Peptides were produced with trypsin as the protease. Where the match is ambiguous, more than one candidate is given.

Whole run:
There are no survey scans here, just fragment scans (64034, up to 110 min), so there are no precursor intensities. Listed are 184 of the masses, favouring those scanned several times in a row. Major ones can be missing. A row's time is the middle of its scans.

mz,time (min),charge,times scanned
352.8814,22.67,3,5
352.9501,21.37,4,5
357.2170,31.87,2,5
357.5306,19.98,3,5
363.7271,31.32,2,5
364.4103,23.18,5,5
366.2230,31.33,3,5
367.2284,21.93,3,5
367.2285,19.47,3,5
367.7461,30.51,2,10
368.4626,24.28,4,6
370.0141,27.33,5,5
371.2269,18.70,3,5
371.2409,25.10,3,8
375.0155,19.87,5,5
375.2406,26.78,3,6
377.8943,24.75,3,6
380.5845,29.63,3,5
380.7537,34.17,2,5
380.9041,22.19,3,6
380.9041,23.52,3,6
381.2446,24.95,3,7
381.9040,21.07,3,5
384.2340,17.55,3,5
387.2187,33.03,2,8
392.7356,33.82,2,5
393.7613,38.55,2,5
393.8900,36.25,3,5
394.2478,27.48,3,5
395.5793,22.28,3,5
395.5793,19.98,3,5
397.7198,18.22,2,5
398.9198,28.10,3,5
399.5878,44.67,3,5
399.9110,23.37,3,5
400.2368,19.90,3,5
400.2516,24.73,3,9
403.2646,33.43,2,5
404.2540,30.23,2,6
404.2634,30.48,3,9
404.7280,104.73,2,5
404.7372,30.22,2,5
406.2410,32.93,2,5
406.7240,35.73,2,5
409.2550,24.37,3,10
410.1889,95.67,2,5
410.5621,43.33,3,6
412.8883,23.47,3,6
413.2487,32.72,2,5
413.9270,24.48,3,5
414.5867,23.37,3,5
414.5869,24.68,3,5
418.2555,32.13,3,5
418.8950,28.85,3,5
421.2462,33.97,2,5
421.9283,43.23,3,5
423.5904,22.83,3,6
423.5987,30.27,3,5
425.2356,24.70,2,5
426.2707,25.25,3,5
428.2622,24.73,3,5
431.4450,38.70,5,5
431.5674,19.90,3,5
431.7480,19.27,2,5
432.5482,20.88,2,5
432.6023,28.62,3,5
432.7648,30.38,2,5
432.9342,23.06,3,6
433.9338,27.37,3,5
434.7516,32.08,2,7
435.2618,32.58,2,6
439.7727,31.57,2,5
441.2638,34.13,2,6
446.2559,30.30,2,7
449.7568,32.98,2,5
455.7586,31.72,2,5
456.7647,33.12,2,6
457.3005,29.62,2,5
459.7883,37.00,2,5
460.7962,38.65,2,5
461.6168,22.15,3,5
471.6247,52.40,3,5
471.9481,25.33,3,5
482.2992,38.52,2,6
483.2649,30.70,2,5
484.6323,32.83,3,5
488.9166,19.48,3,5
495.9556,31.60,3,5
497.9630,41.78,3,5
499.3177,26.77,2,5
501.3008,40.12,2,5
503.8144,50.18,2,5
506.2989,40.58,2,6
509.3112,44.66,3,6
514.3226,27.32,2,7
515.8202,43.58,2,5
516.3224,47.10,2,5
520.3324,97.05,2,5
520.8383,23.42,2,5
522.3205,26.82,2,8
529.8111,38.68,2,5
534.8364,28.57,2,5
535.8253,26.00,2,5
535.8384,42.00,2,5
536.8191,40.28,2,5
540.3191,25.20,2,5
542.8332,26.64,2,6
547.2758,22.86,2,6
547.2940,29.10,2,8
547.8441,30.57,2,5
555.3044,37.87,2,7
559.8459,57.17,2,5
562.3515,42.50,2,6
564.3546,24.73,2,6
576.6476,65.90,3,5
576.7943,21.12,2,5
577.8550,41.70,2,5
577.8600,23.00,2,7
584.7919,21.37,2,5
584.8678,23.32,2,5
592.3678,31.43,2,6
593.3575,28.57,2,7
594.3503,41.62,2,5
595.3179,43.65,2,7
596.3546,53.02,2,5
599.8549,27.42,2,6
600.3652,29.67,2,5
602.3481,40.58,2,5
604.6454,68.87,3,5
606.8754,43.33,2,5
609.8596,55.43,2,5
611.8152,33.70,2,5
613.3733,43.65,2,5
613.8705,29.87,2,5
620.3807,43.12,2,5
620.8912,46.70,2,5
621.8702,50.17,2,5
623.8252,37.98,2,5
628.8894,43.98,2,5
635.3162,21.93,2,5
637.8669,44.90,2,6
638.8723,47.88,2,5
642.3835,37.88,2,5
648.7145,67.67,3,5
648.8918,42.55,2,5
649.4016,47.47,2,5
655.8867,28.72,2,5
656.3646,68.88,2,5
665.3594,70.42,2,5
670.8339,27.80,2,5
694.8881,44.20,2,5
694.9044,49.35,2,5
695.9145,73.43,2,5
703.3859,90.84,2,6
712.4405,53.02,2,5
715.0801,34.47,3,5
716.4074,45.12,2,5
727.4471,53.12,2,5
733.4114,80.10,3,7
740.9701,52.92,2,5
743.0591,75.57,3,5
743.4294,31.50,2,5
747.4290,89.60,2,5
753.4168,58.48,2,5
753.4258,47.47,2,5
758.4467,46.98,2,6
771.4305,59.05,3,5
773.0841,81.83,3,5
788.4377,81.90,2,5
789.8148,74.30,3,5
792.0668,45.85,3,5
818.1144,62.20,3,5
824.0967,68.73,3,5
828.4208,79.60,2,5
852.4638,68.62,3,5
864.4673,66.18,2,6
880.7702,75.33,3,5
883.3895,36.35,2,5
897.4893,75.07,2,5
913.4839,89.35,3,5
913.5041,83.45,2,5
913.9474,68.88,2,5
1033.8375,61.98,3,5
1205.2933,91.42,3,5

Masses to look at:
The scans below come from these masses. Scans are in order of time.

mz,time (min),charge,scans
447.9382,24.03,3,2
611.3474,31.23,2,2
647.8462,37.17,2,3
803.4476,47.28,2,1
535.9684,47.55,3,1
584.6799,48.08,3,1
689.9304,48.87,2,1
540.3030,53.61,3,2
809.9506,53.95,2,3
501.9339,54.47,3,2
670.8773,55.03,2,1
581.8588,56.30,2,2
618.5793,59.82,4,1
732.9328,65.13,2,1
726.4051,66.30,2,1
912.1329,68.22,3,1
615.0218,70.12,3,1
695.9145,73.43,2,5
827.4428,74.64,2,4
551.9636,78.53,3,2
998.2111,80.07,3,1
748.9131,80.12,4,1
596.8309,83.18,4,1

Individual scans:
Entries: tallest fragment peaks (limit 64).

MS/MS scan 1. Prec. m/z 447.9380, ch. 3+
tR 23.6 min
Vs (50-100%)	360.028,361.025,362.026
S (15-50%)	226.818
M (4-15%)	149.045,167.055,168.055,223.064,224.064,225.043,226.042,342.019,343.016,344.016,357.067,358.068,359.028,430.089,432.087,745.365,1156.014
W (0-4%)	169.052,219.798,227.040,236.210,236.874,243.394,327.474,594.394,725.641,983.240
Matched peaks: -
Ranked matches: no peptide assigned

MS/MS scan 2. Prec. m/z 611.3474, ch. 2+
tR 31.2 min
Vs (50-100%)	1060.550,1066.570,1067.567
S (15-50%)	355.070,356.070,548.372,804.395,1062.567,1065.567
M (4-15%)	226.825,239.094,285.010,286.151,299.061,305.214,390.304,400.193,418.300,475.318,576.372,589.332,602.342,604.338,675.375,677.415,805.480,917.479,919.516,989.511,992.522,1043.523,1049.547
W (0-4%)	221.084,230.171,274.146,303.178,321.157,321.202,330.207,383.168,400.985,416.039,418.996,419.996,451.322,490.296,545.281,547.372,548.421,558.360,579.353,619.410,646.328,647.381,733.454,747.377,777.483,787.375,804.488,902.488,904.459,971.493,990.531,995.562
Matched peaks: {"286.151": "y2-NH3+", "303.178": "y2+", "305.214": "tag ion", "390.304": "a1+", "400.193": "y3-NH3+", "418.300": "b1+", "475.318": "b2+", "545.281": "y4+", "548.372": "a3+", "558.360": "b3-H2O+", "576.372": "b3+", "602.342": "precursor-H2O++", "646.328": "y5+", "677.415": "b4+", "747.377": "y6+", "777.483": "a5+", "787.375": "y7-NH3+", "804.395": "y7+", "805.480": "b5+", "902.488": "b6-NH3+", "919.516": "b6+"}
Ranked matches:
1) (tmtpro)-IGTTQNQR 0.99

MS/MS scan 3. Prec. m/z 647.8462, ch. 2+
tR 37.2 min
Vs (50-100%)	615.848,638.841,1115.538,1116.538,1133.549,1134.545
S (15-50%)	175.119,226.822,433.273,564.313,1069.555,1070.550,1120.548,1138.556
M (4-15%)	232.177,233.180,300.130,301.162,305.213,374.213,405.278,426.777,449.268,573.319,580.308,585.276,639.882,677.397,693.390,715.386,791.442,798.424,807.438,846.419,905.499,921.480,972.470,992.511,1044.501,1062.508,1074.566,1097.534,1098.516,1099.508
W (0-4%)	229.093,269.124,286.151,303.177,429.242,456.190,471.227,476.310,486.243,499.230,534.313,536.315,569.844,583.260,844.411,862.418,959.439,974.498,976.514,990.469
Matched peaks: {"175.119": "y1+", "286.151": "y2-NH3+", "303.177": "y2+", "305.213": "tag ion", "374.213": "y3+", "405.278": "a1+", "433.273": "b1+", "471.227": "y4-NH3+", "580.308": "b2+", "585.276": "y5-NH3+", "615.848": "precursor-CH4SO++", "638.841": "precursor-H2O++", "693.390": "b3+", "715.386": "y6+", "798.424": "y7-CH4SO+", "807.438": "b4+", "862.418": "y7+", "921.480": "b5+", "974.498": "b6-H2O+", "992.511": "b6+"}
Ranked matches:
1) (tmtpro)-QM(ox)LNNAQR 0.99

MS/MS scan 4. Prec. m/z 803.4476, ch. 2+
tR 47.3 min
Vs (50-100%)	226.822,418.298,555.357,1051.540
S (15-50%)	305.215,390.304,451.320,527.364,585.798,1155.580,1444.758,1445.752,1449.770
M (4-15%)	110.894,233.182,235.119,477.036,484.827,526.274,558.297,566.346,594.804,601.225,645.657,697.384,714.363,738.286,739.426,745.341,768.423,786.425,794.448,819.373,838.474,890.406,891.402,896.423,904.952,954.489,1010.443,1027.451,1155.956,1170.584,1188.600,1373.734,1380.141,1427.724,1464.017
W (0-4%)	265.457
Matched peaks: {"235.119": "int(HP)", "305.215": "tag ion", "390.304": "a1+", "418.298": "b1+", "451.320": "y1+", "526.274": "y7++", "527.364": "a2+", "555.357": "b2+", "566.346": "y2+", "585.798": "y8-H2O++", "594.804": "y8++", "601.225": "int(PGEAMD)", "697.384": "y3+", "768.423": "y4+", "794.448": "precursor-H2O++", "838.474": "b5+", "954.489": "y6+", "1051.540": "y7+", "1155.580": "b8+", "1170.584": "y8-H2O+", "1188.600": "y8+"}
Ranked matches:
1) (tmtpro)-IHPGEAMDK(tmtpro) 0.99

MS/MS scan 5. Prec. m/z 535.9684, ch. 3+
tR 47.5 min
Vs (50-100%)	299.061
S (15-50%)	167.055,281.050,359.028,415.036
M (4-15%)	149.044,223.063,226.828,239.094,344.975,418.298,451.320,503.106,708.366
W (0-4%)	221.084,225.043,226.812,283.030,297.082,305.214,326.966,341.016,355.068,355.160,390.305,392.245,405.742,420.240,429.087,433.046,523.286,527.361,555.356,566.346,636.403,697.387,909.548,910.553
Same neutral mass as scan 4, in a different charge state and at about the same time. Shared peaks include scan 4's b1+, b2+, y1+, y2+ and y3+.
Matched peaks: {"305.214": "tag ion", "390.305": "a1+", "418.298": "b1+", "451.320": "y1+", "527.361": "a2+", "555.356": "b2+", "566.346": "y2+", "697.387": "y3+"}
Ranked matches:
1) (tmtpro)-IHPGEAMDK(tmtpro) 0.90

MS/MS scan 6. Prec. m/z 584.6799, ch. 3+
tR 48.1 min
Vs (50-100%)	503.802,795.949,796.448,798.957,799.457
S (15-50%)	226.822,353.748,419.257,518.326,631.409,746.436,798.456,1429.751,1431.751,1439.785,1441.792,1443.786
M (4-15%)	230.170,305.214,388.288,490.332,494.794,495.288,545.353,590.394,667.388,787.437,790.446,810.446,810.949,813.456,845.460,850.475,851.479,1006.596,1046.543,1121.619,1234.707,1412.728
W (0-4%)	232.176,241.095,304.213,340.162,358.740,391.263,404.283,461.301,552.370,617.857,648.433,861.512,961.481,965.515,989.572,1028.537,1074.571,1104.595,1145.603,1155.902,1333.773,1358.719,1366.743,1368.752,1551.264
Matched peaks: {"304.213": "y2++", "305.214": "tag ion", "353.748": "y3++", "391.263": "a1+", "419.257": "b1+", "490.332": "a2+", "494.794": "y6-H2O++", "495.288": "y6-NH3++", "503.802": "y6++", "518.326": "b2+", "590.394": "y2-NH3+", "617.857": "y8++", "631.409": "b3+", "667.388": "y9++", "746.436": "b4+", "861.512": "y5-NH3+", "989.572": "y6-NH3+", "1006.596": "y6+", "1028.537": "b7-H2O+", "1046.543": "b7+", "1104.595": "y7-NH3+", "1121.619": "y7+", "1145.603": "b8+", "1234.707": "y8+", "1333.773": "y9+"}
Ranked matches:
1) (tmtpro)-NVLDQGDVK(tmtpro)R 0.99

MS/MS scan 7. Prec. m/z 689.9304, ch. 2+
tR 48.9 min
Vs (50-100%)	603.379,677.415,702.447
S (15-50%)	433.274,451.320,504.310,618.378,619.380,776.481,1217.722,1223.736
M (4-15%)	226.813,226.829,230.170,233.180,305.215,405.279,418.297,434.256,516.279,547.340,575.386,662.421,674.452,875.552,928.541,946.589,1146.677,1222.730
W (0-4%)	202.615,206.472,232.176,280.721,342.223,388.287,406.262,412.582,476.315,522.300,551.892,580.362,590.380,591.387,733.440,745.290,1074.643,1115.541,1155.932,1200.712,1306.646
Matched peaks: {"305.215": "tag ion", "405.279": "a1+", "433.274": "b1+", "451.320": "y1+", "476.315": "a2+", "504.310": "b2+", "575.386": "a3+", "580.362": "y2+", "603.379": "b3+", "674.452": "a4+", "677.415": "y3+", "702.447": "b4+", "776.481": "y4+", "875.552": "y5+", "928.541": "b6+", "946.589": "y6+"}
Ranked matches:
1) (tmtpro)-QAVVPEK(tmtpro) 0.99

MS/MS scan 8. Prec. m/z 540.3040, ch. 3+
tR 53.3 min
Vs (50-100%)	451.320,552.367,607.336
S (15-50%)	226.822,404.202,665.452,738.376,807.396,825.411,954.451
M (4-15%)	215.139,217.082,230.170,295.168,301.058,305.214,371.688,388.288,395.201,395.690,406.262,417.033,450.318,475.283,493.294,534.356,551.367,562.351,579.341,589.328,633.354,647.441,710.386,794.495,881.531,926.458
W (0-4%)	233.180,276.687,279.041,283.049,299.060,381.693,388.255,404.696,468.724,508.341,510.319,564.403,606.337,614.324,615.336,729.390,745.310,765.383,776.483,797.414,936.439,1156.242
Matched peaks: {"215.139": "int(LT)", "217.082": "int(SE)", "276.687": "y2++", "305.214": "tag ion", "406.262": "b1+", "451.320": "y1+", "475.283": "b2-H2O+", "493.294": "b2+", "534.356": "y2-H2O+", "552.367": "y2+", "579.341": "a3+", "589.328": "b3-H2O+", "607.336": "b3+", "647.441": "y3-H2O+", "665.452": "y3+", "710.386": "a4+", "738.376": "b4+", "776.483": "y4-H2O+", "794.495": "y4+", "797.414": "a5+", "807.396": "b5-H2O+", "825.411": "b5+", "881.531": "y5+", "926.458": "a6+", "936.439": "b6-H2O+", "954.451": "b6+"}
Ranked matches:
1) (tmtpro)-TSNMSELTK(tmtpro) 0.99

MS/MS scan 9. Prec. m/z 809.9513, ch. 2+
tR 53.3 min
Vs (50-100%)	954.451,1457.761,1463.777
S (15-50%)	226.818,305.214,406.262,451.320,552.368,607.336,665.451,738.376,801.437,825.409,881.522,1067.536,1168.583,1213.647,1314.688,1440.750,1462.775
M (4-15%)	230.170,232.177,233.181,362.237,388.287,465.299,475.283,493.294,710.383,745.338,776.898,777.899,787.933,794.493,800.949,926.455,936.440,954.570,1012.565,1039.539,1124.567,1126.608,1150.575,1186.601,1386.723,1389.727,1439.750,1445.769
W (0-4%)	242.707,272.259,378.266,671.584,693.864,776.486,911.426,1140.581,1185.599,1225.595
The same neutral mass as scan 8, at another charge and at about the same time. The peaks in common include scan 8's b4+, b5+, b6+, y1+, y2+, y3+, y4+ and y5+.
Matched peaks: {"305.214": "tag ion", "378.266": "a1+", "406.262": "b1+", "451.320": "y1+", "465.299": "a2+", "475.283": "b2-H2O+", "493.294": "b2+", "552.368": "y2+", "607.336": "b3+", "665.451": "y3+", "710.383": "a4+", "738.376": "b4+", "776.486": "y4-H2O+", "794.493": "y4+", "800.949": "precursor-H2O++", "801.437": "precursor-NH3++", "825.409": "b5+", "881.522": "y5+", "926.455": "a6+", "936.440": "b6-H2O+", "954.451": "b6+", "1012.565": "y6+", "1039.539": "a7+", "1067.536": "b7+", "1126.608": "y7+", "1140.581": "a8+", "1150.575": "b8-H2O+", "1168.583": "b8+", "1213.647": "y8+"}
Ranked matches:
1) (tmtpro)-TSNMSELTK(tmtpro) 0.99

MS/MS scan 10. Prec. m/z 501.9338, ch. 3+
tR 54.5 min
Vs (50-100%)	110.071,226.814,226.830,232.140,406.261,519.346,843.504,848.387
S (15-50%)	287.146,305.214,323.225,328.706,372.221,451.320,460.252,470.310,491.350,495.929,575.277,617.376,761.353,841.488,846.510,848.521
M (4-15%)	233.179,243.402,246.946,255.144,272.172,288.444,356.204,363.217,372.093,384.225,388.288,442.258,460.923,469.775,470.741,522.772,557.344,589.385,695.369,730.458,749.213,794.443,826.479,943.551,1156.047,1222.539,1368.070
Matched peaks: {"110.071": "imm(H)", "232.140": "y2+", "305.214": "tag ion", "328.706": "b3++", "363.217": "b4-H2O++", "372.221": "b4++", "406.261": "b1+", "460.252": "y4+", "491.350": "a2+", "495.929": "precursor-H2O+++", "519.346": "b2+", "522.772": "b6++", "575.277": "y5+", "761.353": "y6+", "848.387": "y7+"}
Ranked matches:
1) (tmtpro)-TIHSWDIDGR 0.99

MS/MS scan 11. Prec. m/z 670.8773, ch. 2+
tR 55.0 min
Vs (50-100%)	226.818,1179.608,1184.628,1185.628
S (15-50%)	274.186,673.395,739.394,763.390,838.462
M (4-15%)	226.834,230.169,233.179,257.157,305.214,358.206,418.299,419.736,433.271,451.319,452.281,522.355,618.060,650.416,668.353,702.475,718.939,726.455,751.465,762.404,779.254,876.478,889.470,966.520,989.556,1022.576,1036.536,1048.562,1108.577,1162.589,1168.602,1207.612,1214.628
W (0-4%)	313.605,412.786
Matched peaks: {"257.157": "y2-NH3+", "274.186": "y2+", "305.214": "tag ion", "358.206": "y3-NH3+", "452.281": "b1+", "668.353": "b3+", "673.395": "y6+", "739.394": "b4+", "838.462": "b5+", "889.470": "y8+", "966.520": "b6+"}
Ranked matches:
1) (tmtpro)-FSEAVQTVR 0.99

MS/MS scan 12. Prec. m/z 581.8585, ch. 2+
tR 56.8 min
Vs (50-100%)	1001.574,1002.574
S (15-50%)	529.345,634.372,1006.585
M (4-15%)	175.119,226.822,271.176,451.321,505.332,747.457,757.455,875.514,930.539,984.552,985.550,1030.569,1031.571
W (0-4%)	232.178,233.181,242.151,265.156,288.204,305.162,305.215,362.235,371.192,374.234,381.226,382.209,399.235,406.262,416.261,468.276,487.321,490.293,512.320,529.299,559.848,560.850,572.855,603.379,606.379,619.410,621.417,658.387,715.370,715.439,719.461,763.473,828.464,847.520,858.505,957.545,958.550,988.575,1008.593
Matched peaks: {"175.119": "y1+", "271.176": "y2-NH3+", "288.204": "y2+", "305.215": "tag ion", "371.192": "int(EIQ)", "399.235": "y3-NH3+", "406.262": "b1+", "416.261": "y3+", "487.321": "b2-H2O+", "505.332": "b2+", "512.320": "y4-NH3+", "529.345": "y4+", "572.855": "precursor-H2O++", "606.379": "a3+", "634.372": "b3+", "658.387": "y5+", "719.461": "a4+", "747.457": "b4+", "757.455": "y6+", "847.520": "a5+", "875.514": "b5+"}
Ranked matches:
1) (tmtpro)-TVEIQIR 0.99

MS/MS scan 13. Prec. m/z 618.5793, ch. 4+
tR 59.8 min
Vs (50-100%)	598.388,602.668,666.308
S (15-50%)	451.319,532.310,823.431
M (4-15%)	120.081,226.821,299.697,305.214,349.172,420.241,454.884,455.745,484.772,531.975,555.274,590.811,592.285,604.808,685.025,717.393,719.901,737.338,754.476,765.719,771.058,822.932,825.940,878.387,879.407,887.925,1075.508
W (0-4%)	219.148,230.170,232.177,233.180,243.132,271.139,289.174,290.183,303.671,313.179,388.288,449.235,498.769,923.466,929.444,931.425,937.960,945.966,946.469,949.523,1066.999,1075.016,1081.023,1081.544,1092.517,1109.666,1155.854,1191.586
Matched peaks: {"120.081": "imm(F)", "271.139": "int(NGV)", "299.697": "y2++", "305.214": "tag ion", "420.241": "b1+", "451.319": "y1+", "454.884": "b9+++", "531.975": "y12+++", "532.310": "y12+++ M+1", "592.285": "b14+++", "598.388": "y2+", "602.668": "y14+++", "666.308": "b3+", "737.338": "b11-NH3++", "754.476": "y4+", "878.387": "b5+", "879.407": "b14-NH3++", "887.925": "b14++", "1109.666": "y8+"}
Ranked matches:
1) (tmtpro)-DMDPDRRGDAGLNGVFK(tmtpro) 0.99

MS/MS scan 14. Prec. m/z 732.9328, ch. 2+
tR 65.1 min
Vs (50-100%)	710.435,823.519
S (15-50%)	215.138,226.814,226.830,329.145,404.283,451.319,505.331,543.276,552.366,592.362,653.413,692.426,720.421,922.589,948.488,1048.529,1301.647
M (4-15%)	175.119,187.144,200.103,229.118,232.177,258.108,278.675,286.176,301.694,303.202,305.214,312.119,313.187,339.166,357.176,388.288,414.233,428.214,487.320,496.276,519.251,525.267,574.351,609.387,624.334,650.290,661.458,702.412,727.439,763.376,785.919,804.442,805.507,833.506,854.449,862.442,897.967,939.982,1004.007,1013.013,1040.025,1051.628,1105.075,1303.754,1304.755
Matched peaks: {"187.144": "a2+", "200.103": "int(AQ)", "215.138": "b2+", "229.118": "int(EV)", "258.108": "int(QE)", "286.176": "b3+", "305.214": "tag ion", "313.187": "int(LAQ)", "329.145": "int(AQE)", "339.166": "int(QEV-H2O)", "357.176": "int(QEV)", "414.233": "b4+", "428.214": "int(AQEV)", "451.319": "y1+", "525.267": "b5-H2O+", "543.276": "b5+", "552.366": "y2+", "624.334": "b6-H2O+", "653.413": "y3+", "692.426": "y4-H2O+", "710.435": "y4+", "805.507": "y5-H2O+", "823.519": "y5+", "922.589": "y6+", "1051.628": "y7+"}
Ranked matches:
1) TLAQEVLGTTK(tmtpro) 0.99

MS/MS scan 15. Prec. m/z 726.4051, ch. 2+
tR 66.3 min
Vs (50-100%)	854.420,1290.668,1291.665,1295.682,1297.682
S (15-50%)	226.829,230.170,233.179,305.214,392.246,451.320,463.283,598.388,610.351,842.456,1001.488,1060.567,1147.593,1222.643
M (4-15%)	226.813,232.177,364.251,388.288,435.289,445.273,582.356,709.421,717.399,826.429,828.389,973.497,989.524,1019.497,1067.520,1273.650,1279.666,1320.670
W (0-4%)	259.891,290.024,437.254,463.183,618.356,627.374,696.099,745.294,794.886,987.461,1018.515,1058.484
Matched peaks: {"305.214": "tag ion", "364.251": "a1+", "392.246": "b1+", "435.289": "a2+", "445.273": "b2-H2O+", "451.320": "y1+", "463.183": "int(AFDE)", "463.283": "b2+", "582.356": "a3+", "598.388": "y2+", "610.351": "b3+", "709.421": "y3-H2O+", "717.399": "precursor-H2O++", "826.429": "a5+", "842.456": "y4+", "854.420": "b5+", "973.497": "a6+", "989.524": "y5+", "1001.488": "b6+", "1060.567": "y6+"}
Ranked matches:
1) (tmtpro)-SAFDEFK(tmtpro) 0.98

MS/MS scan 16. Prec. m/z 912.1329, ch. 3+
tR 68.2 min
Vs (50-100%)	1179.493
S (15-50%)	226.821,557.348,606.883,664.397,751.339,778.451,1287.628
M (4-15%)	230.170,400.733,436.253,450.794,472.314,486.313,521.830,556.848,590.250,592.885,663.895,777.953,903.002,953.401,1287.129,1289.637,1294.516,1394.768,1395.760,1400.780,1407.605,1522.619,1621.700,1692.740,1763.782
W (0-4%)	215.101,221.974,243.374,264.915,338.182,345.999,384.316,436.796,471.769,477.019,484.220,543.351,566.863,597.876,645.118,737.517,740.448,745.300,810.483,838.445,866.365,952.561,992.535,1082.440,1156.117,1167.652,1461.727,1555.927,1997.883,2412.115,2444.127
Matched peaks: {"215.101": "int(VD)", "338.182": "y2+", "450.794": "b2++", "484.220": "y3-NH3+", "486.313": "b3++", "521.830": "b4++", "557.348": "b5++", "590.250": "y9++", "597.876": "b6-H2O++", "606.883": "b6++", "664.397": "b7++", "737.517": "b1+", "751.339": "y5+", "778.451": "b9++", "866.365": "y6+", "953.401": "y7+", "992.535": "b13++", "1082.440": "y8+", "1179.493": "y9+", "1294.516": "y10+", "1407.605": "y11+", "1522.619": "y12+", "1621.700": "y13+", "1692.740": "y14+", "1763.782": "y15+", "1997.883": "y17+"}
Ranked matches:
1) (tmtpro)-K(tmtpro)YAAAVDLDPESDSYYYR 0.99

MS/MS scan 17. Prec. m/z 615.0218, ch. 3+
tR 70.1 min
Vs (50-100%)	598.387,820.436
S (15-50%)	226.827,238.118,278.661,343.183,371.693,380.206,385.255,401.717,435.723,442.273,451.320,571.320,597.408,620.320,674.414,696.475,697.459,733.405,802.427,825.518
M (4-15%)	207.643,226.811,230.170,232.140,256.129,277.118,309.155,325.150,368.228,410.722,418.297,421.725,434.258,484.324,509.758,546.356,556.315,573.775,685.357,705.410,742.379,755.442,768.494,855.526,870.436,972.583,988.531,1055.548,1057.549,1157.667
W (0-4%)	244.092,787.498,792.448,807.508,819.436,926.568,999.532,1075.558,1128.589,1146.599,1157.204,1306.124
Matched peaks: {"238.118": "int(SPA-H2O)", "256.129": "int(SPA)", "434.258": "b1+", "451.320": "y1+", "598.387": "y2+", "620.320": "b3+", "697.459": "y3+", "705.410": "y11++", "733.405": "b4+", "768.494": "y4+", "792.448": "a5+", "802.427": "b5-H2O+", "820.436": "b5+", "855.526": "y5+", "926.568": "y6+", "988.531": "b7+", "1057.549": "b8-H2O+", "1075.558": "b8+", "1128.589": "b9-H2O+", "1146.599": "b9+"}
Ranked matches:
1) (tmtpro)-EGEISPASAVFK(tmtpro) 0.99
Likely interfering peptide: (tmtpro)-HNEGQFEVLVPLR (3+), giving y3+ 385.255, y4+ 484.324, b2+ 556.315, y5+ 597.408, b3+ 685.357, y6+ 696.475, b4+ 742.379, y7+ 825.518, b5+ 870.436, y8+ 972.583, y10+ 1157.667

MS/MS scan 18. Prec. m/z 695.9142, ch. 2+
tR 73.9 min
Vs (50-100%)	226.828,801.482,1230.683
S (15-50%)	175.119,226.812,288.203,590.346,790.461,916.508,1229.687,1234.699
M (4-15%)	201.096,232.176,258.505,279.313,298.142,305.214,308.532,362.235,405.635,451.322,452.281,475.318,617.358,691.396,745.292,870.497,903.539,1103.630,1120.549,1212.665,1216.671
Matched peaks: {"175.119": "y1+", "288.203": "y2+", "305.214": "tag ion", "362.235": "b1+", "475.318": "b2+", "590.346": "b3+", "691.396": "b4+", "790.461": "b5+", "801.482": "y7+", "903.539": "b6+", "916.508": "y8+", "1103.630": "b8+"}
Ranked matches:
1) (tmtpro)-GIDTVLAELR 0.99

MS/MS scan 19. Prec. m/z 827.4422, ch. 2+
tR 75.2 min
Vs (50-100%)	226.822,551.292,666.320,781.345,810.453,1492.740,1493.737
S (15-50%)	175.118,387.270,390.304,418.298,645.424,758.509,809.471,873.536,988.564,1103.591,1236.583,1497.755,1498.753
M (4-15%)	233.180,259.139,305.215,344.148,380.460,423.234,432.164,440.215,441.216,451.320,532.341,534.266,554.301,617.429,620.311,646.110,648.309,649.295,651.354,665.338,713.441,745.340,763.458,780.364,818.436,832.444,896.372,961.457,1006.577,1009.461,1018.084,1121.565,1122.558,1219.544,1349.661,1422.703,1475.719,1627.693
Matched peaks: {"175.118": "y1+", "259.139": "y2-NH3+", "305.215": "tag ion", "390.304": "a1+", "418.298": "b1+", "423.234": "y3+", "532.341": "b2+", "534.266": "y4-NH3+", "551.292": "y4+", "617.429": "a3+", "645.424": "b3+", "648.309": "y5-H2O+", "649.295": "y5-NH3+", "666.320": "y5+", "758.509": "b4+", "781.345": "y6+", "818.436": "precursor-H2O++", "873.536": "b5+", "896.372": "y7+", "988.564": "b6+", "1009.461": "y8+", "1103.591": "b7+", "1236.583": "y10+"}
Ranked matches:
1) (tmtpro)-INLLDDN(deam)QFTR 0.99

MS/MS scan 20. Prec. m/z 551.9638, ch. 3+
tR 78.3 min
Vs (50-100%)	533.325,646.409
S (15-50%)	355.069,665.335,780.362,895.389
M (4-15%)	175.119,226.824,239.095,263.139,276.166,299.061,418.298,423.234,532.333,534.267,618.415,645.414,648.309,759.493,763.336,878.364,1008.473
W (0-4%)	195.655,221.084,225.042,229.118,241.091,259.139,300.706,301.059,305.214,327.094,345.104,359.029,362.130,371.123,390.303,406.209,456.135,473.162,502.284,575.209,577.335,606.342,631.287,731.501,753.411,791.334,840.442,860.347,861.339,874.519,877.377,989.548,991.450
Same neutral mass as scan 19, in a different charge state, but 3 min later. A modification may sit on another residue here, which would move the fragments between the two sites. Recurring here: scan 19's b1+, y1+ and y3+.
Matched peaks: {"175.119": "y1+", "229.118": "int(N(deam)L)", "259.139": "y2-NH3+", "276.166": "y2+", "305.214": "tag ion", "345.104": "int(DDN)", "390.303": "a1+", "406.209": "y3-NH3+", "418.298": "b1+", "423.234": "y3+", "473.162": "int(DDNQ)", "533.325": "b2+", "534.267": "y4-NH3+", "618.415": "a3+", "646.409": "b3+", "648.309": "y5-NH3+", "665.335": "y5+", "731.501": "a4+", "759.493": "b4+", "763.336": "y6-NH3+", "780.362": "y6+", "874.519": "b5+", "877.377": "y7-H2O+", "878.364": "y7-NH3+", "895.389": "y7+", "989.548": "b6+", "991.450": "y8-NH3+", "1008.473": "y8+"}
Ranked matches:
1) (tmtpro)-IN(deam)LLDDNQFTR 0.99

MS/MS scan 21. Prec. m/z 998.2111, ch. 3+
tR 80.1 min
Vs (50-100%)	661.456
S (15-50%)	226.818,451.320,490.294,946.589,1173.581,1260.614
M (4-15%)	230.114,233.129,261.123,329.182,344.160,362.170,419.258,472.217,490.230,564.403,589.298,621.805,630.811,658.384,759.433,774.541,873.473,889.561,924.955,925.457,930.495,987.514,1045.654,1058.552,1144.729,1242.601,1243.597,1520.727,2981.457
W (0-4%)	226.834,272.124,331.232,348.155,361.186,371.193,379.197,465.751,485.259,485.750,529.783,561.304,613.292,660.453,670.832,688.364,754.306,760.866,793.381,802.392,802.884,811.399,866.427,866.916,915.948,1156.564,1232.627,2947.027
Matched peaks: {"230.114": "int(TQ)", "233.129": "int(PY-CO)", "261.123": "int(PY)", "272.124": "int(VGD)", "329.182": "int(TQV)", "331.232": "y3++", "344.160": "int(PYT-H2O)", "348.155": "int(SPY)", "362.170": "int(PYT)", "371.193": "int(VVGD)", "419.258": "b1+", "451.320": "y1+", "490.230": "int(PYTQ)", "490.294": "b2+", "564.403": "y2+", "589.298": "int(PYTQV)", "658.384": "b4+", "661.456": "y3+", "688.364": "int(PYTQVV)", "759.433": "b5+", "774.541": "y4+", "873.473": "b6+", "889.561": "y5+", "930.495": "b7+", "946.589": "y6+", "987.514": "b8+", "1045.654": "y7+", "1058.552": "b9+", "1144.729": "y8+", "1156.564": "b10-NH3+", "1173.581": "b10+", "1242.601": "b11-H2O+", "1243.597": "b11-NH3+", "1260.614": "b11+", "1520.727": "b13+"}
Ranked matches:
1) (tmtpro)-NAPATNGGADSPYTQVVVGDIPLK(tmtpro) 0.99

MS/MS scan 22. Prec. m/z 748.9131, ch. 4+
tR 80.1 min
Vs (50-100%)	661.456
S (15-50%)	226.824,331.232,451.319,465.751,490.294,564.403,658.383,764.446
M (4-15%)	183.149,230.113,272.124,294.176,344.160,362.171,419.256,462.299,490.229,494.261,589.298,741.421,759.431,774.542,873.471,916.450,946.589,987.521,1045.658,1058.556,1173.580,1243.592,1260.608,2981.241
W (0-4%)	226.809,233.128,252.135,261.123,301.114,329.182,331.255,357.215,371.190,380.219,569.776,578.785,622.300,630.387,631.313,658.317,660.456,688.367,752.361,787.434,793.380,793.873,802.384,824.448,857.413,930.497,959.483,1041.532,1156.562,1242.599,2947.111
The same neutral mass as scan 21, in a different charge state and at about the same time. Recurring here: that scan's b11+, y1+, y2+, y3+, y3++, y4+, y6+ and y7+.
Matched peaks: {"230.113": "int(TQ)", "233.128": "int(PY-CO)", "261.123": "int(PY)", "272.124": "int(VGD)", "301.114": "int(GGAD)", "329.182": "int(TQV)", "331.232": "y3++", "344.160": "int(PYT-H2O)", "362.171": "int(PYT)", "371.190": "int(VVGD)", "419.256": "b1+", "451.319": "y1+", "462.299": "a2+", "490.229": "int(PYTQ)", "490.294": "b2+", "564.403": "y2+", "589.298": "int(PYTQV)", "630.387": "a4+", "658.383": "b4+", "661.456": "y3+", "688.367": "int(PYTQVV)", "741.421": "b5-H2O+", "759.431": "b5+", "774.542": "y4+", "873.471": "b6+", "930.497": "b7+", "946.589": "y6+", "987.521": "b8+", "1041.532": "b9-NH3+", "1045.658": "y7+", "1058.556": "b9+", "1156.562": "b10-NH3+", "1173.580": "b10+", "1242.599": "b11-H2O+", "1243.592": "b11-NH3+", "1260.608": "b11+"}
Ranked matches:
1) (tmtpro)-NAPATNGGADSPYTQVVVGDIPLK(tmtpro) 0.99

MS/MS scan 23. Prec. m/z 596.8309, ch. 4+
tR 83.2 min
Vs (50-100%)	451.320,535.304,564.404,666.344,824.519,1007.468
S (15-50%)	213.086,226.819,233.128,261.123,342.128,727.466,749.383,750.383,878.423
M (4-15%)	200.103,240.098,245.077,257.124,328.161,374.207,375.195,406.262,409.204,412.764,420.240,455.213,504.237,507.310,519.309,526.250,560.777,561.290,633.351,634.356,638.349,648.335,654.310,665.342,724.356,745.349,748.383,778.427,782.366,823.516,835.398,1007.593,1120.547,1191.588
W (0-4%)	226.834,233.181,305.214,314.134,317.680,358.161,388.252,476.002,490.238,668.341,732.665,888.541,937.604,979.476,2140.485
Matched peaks: {"200.103": "int(AQ)", "213.086": "int(PD)", "233.128": "int(PY-CO)", "245.077": "int(DE)", "257.124": "int(QQ)", "261.123": "int(PY)", "305.214": "tag ion", "328.161": "int(AQQ)", "342.128": "int(PDE)", "358.161": "int(DEL)", "374.207": "int(IPY)", "406.262": "b1+", "412.764": "y4++", "451.320": "y1+", "455.213": "int(PDEL)", "507.310": "a2+", "526.250": "int(PDELA)", "535.304": "b2+", "564.404": "y2+", "638.349": "a3+", "648.335": "b3-H2O+", "654.310": "int(PDELAQ)", "666.344": "b3+", "727.466": "y3+", "824.519": "y4+", "878.423": "b5+", "937.604": "y5+", "979.476": "a6+", "1007.468": "b6+", "1120.547": "b7+", "1191.588": "b8+"}
Ranked matches:
1) (tmtpro)-TEMPDELAQQIPYIK(tmtpro) 0.99

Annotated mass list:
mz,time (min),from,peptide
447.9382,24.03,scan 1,unlabelled
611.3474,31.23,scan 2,(tmtpro)-IGTTQNQR
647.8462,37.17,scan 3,(tmtpro)-QM(ox)LNNAQR
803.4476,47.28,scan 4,(tmtpro)-IHPGEAMDK(tmtpro)
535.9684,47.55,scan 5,(tmtpro)-IHPGEAMDK(tmtpro)
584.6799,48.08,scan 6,(tmtpro)-NVLDQGDVK(tmtpro)R
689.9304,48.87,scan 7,(tmtpro)-QAVVPEK(tmtpro)
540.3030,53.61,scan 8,(tmtpro)-TSNMSELTK(tmtpro)
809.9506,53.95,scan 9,(tmtpro)-TSNMSELTK(tmtpro)
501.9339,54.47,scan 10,(tmtpro)-TIHSWDIDGR
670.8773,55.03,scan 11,(tmtpro)-FSEAVQTVR
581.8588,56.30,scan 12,(tmtpro)-TVEIQIR
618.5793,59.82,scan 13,(tmtpro)-DMDPDRRGDAGLNGVFK(tmtpro)
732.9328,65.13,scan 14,TLAQEVLGTTK(tmtpro)
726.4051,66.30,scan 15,(tmtpro)-SAFDEFK(tmtpro)
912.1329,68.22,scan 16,(tmtpro)-K(tmtpro)YAAAVDLDPESDSYYYR
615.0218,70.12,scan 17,(tmtpro)-EGEISPASAVFK(tmtpro)
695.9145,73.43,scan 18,(tmtpro)-GIDTVLAELR
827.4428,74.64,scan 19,(tmtpro)-INLLDDN(deam)QFTR
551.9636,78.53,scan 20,(tmtpro)-IN(deam)LLDDNQFTR
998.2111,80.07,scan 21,(tmtpro)-NAPATNGGADSPYTQVVVGDIPLK(tmtpro)
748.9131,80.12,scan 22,(tmtpro)-NAPATNGGADSPYTQVVVGDIPLK(tmtpro)
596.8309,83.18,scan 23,(tmtpro)-TEMPDELAQQIPYIK(tmtpro)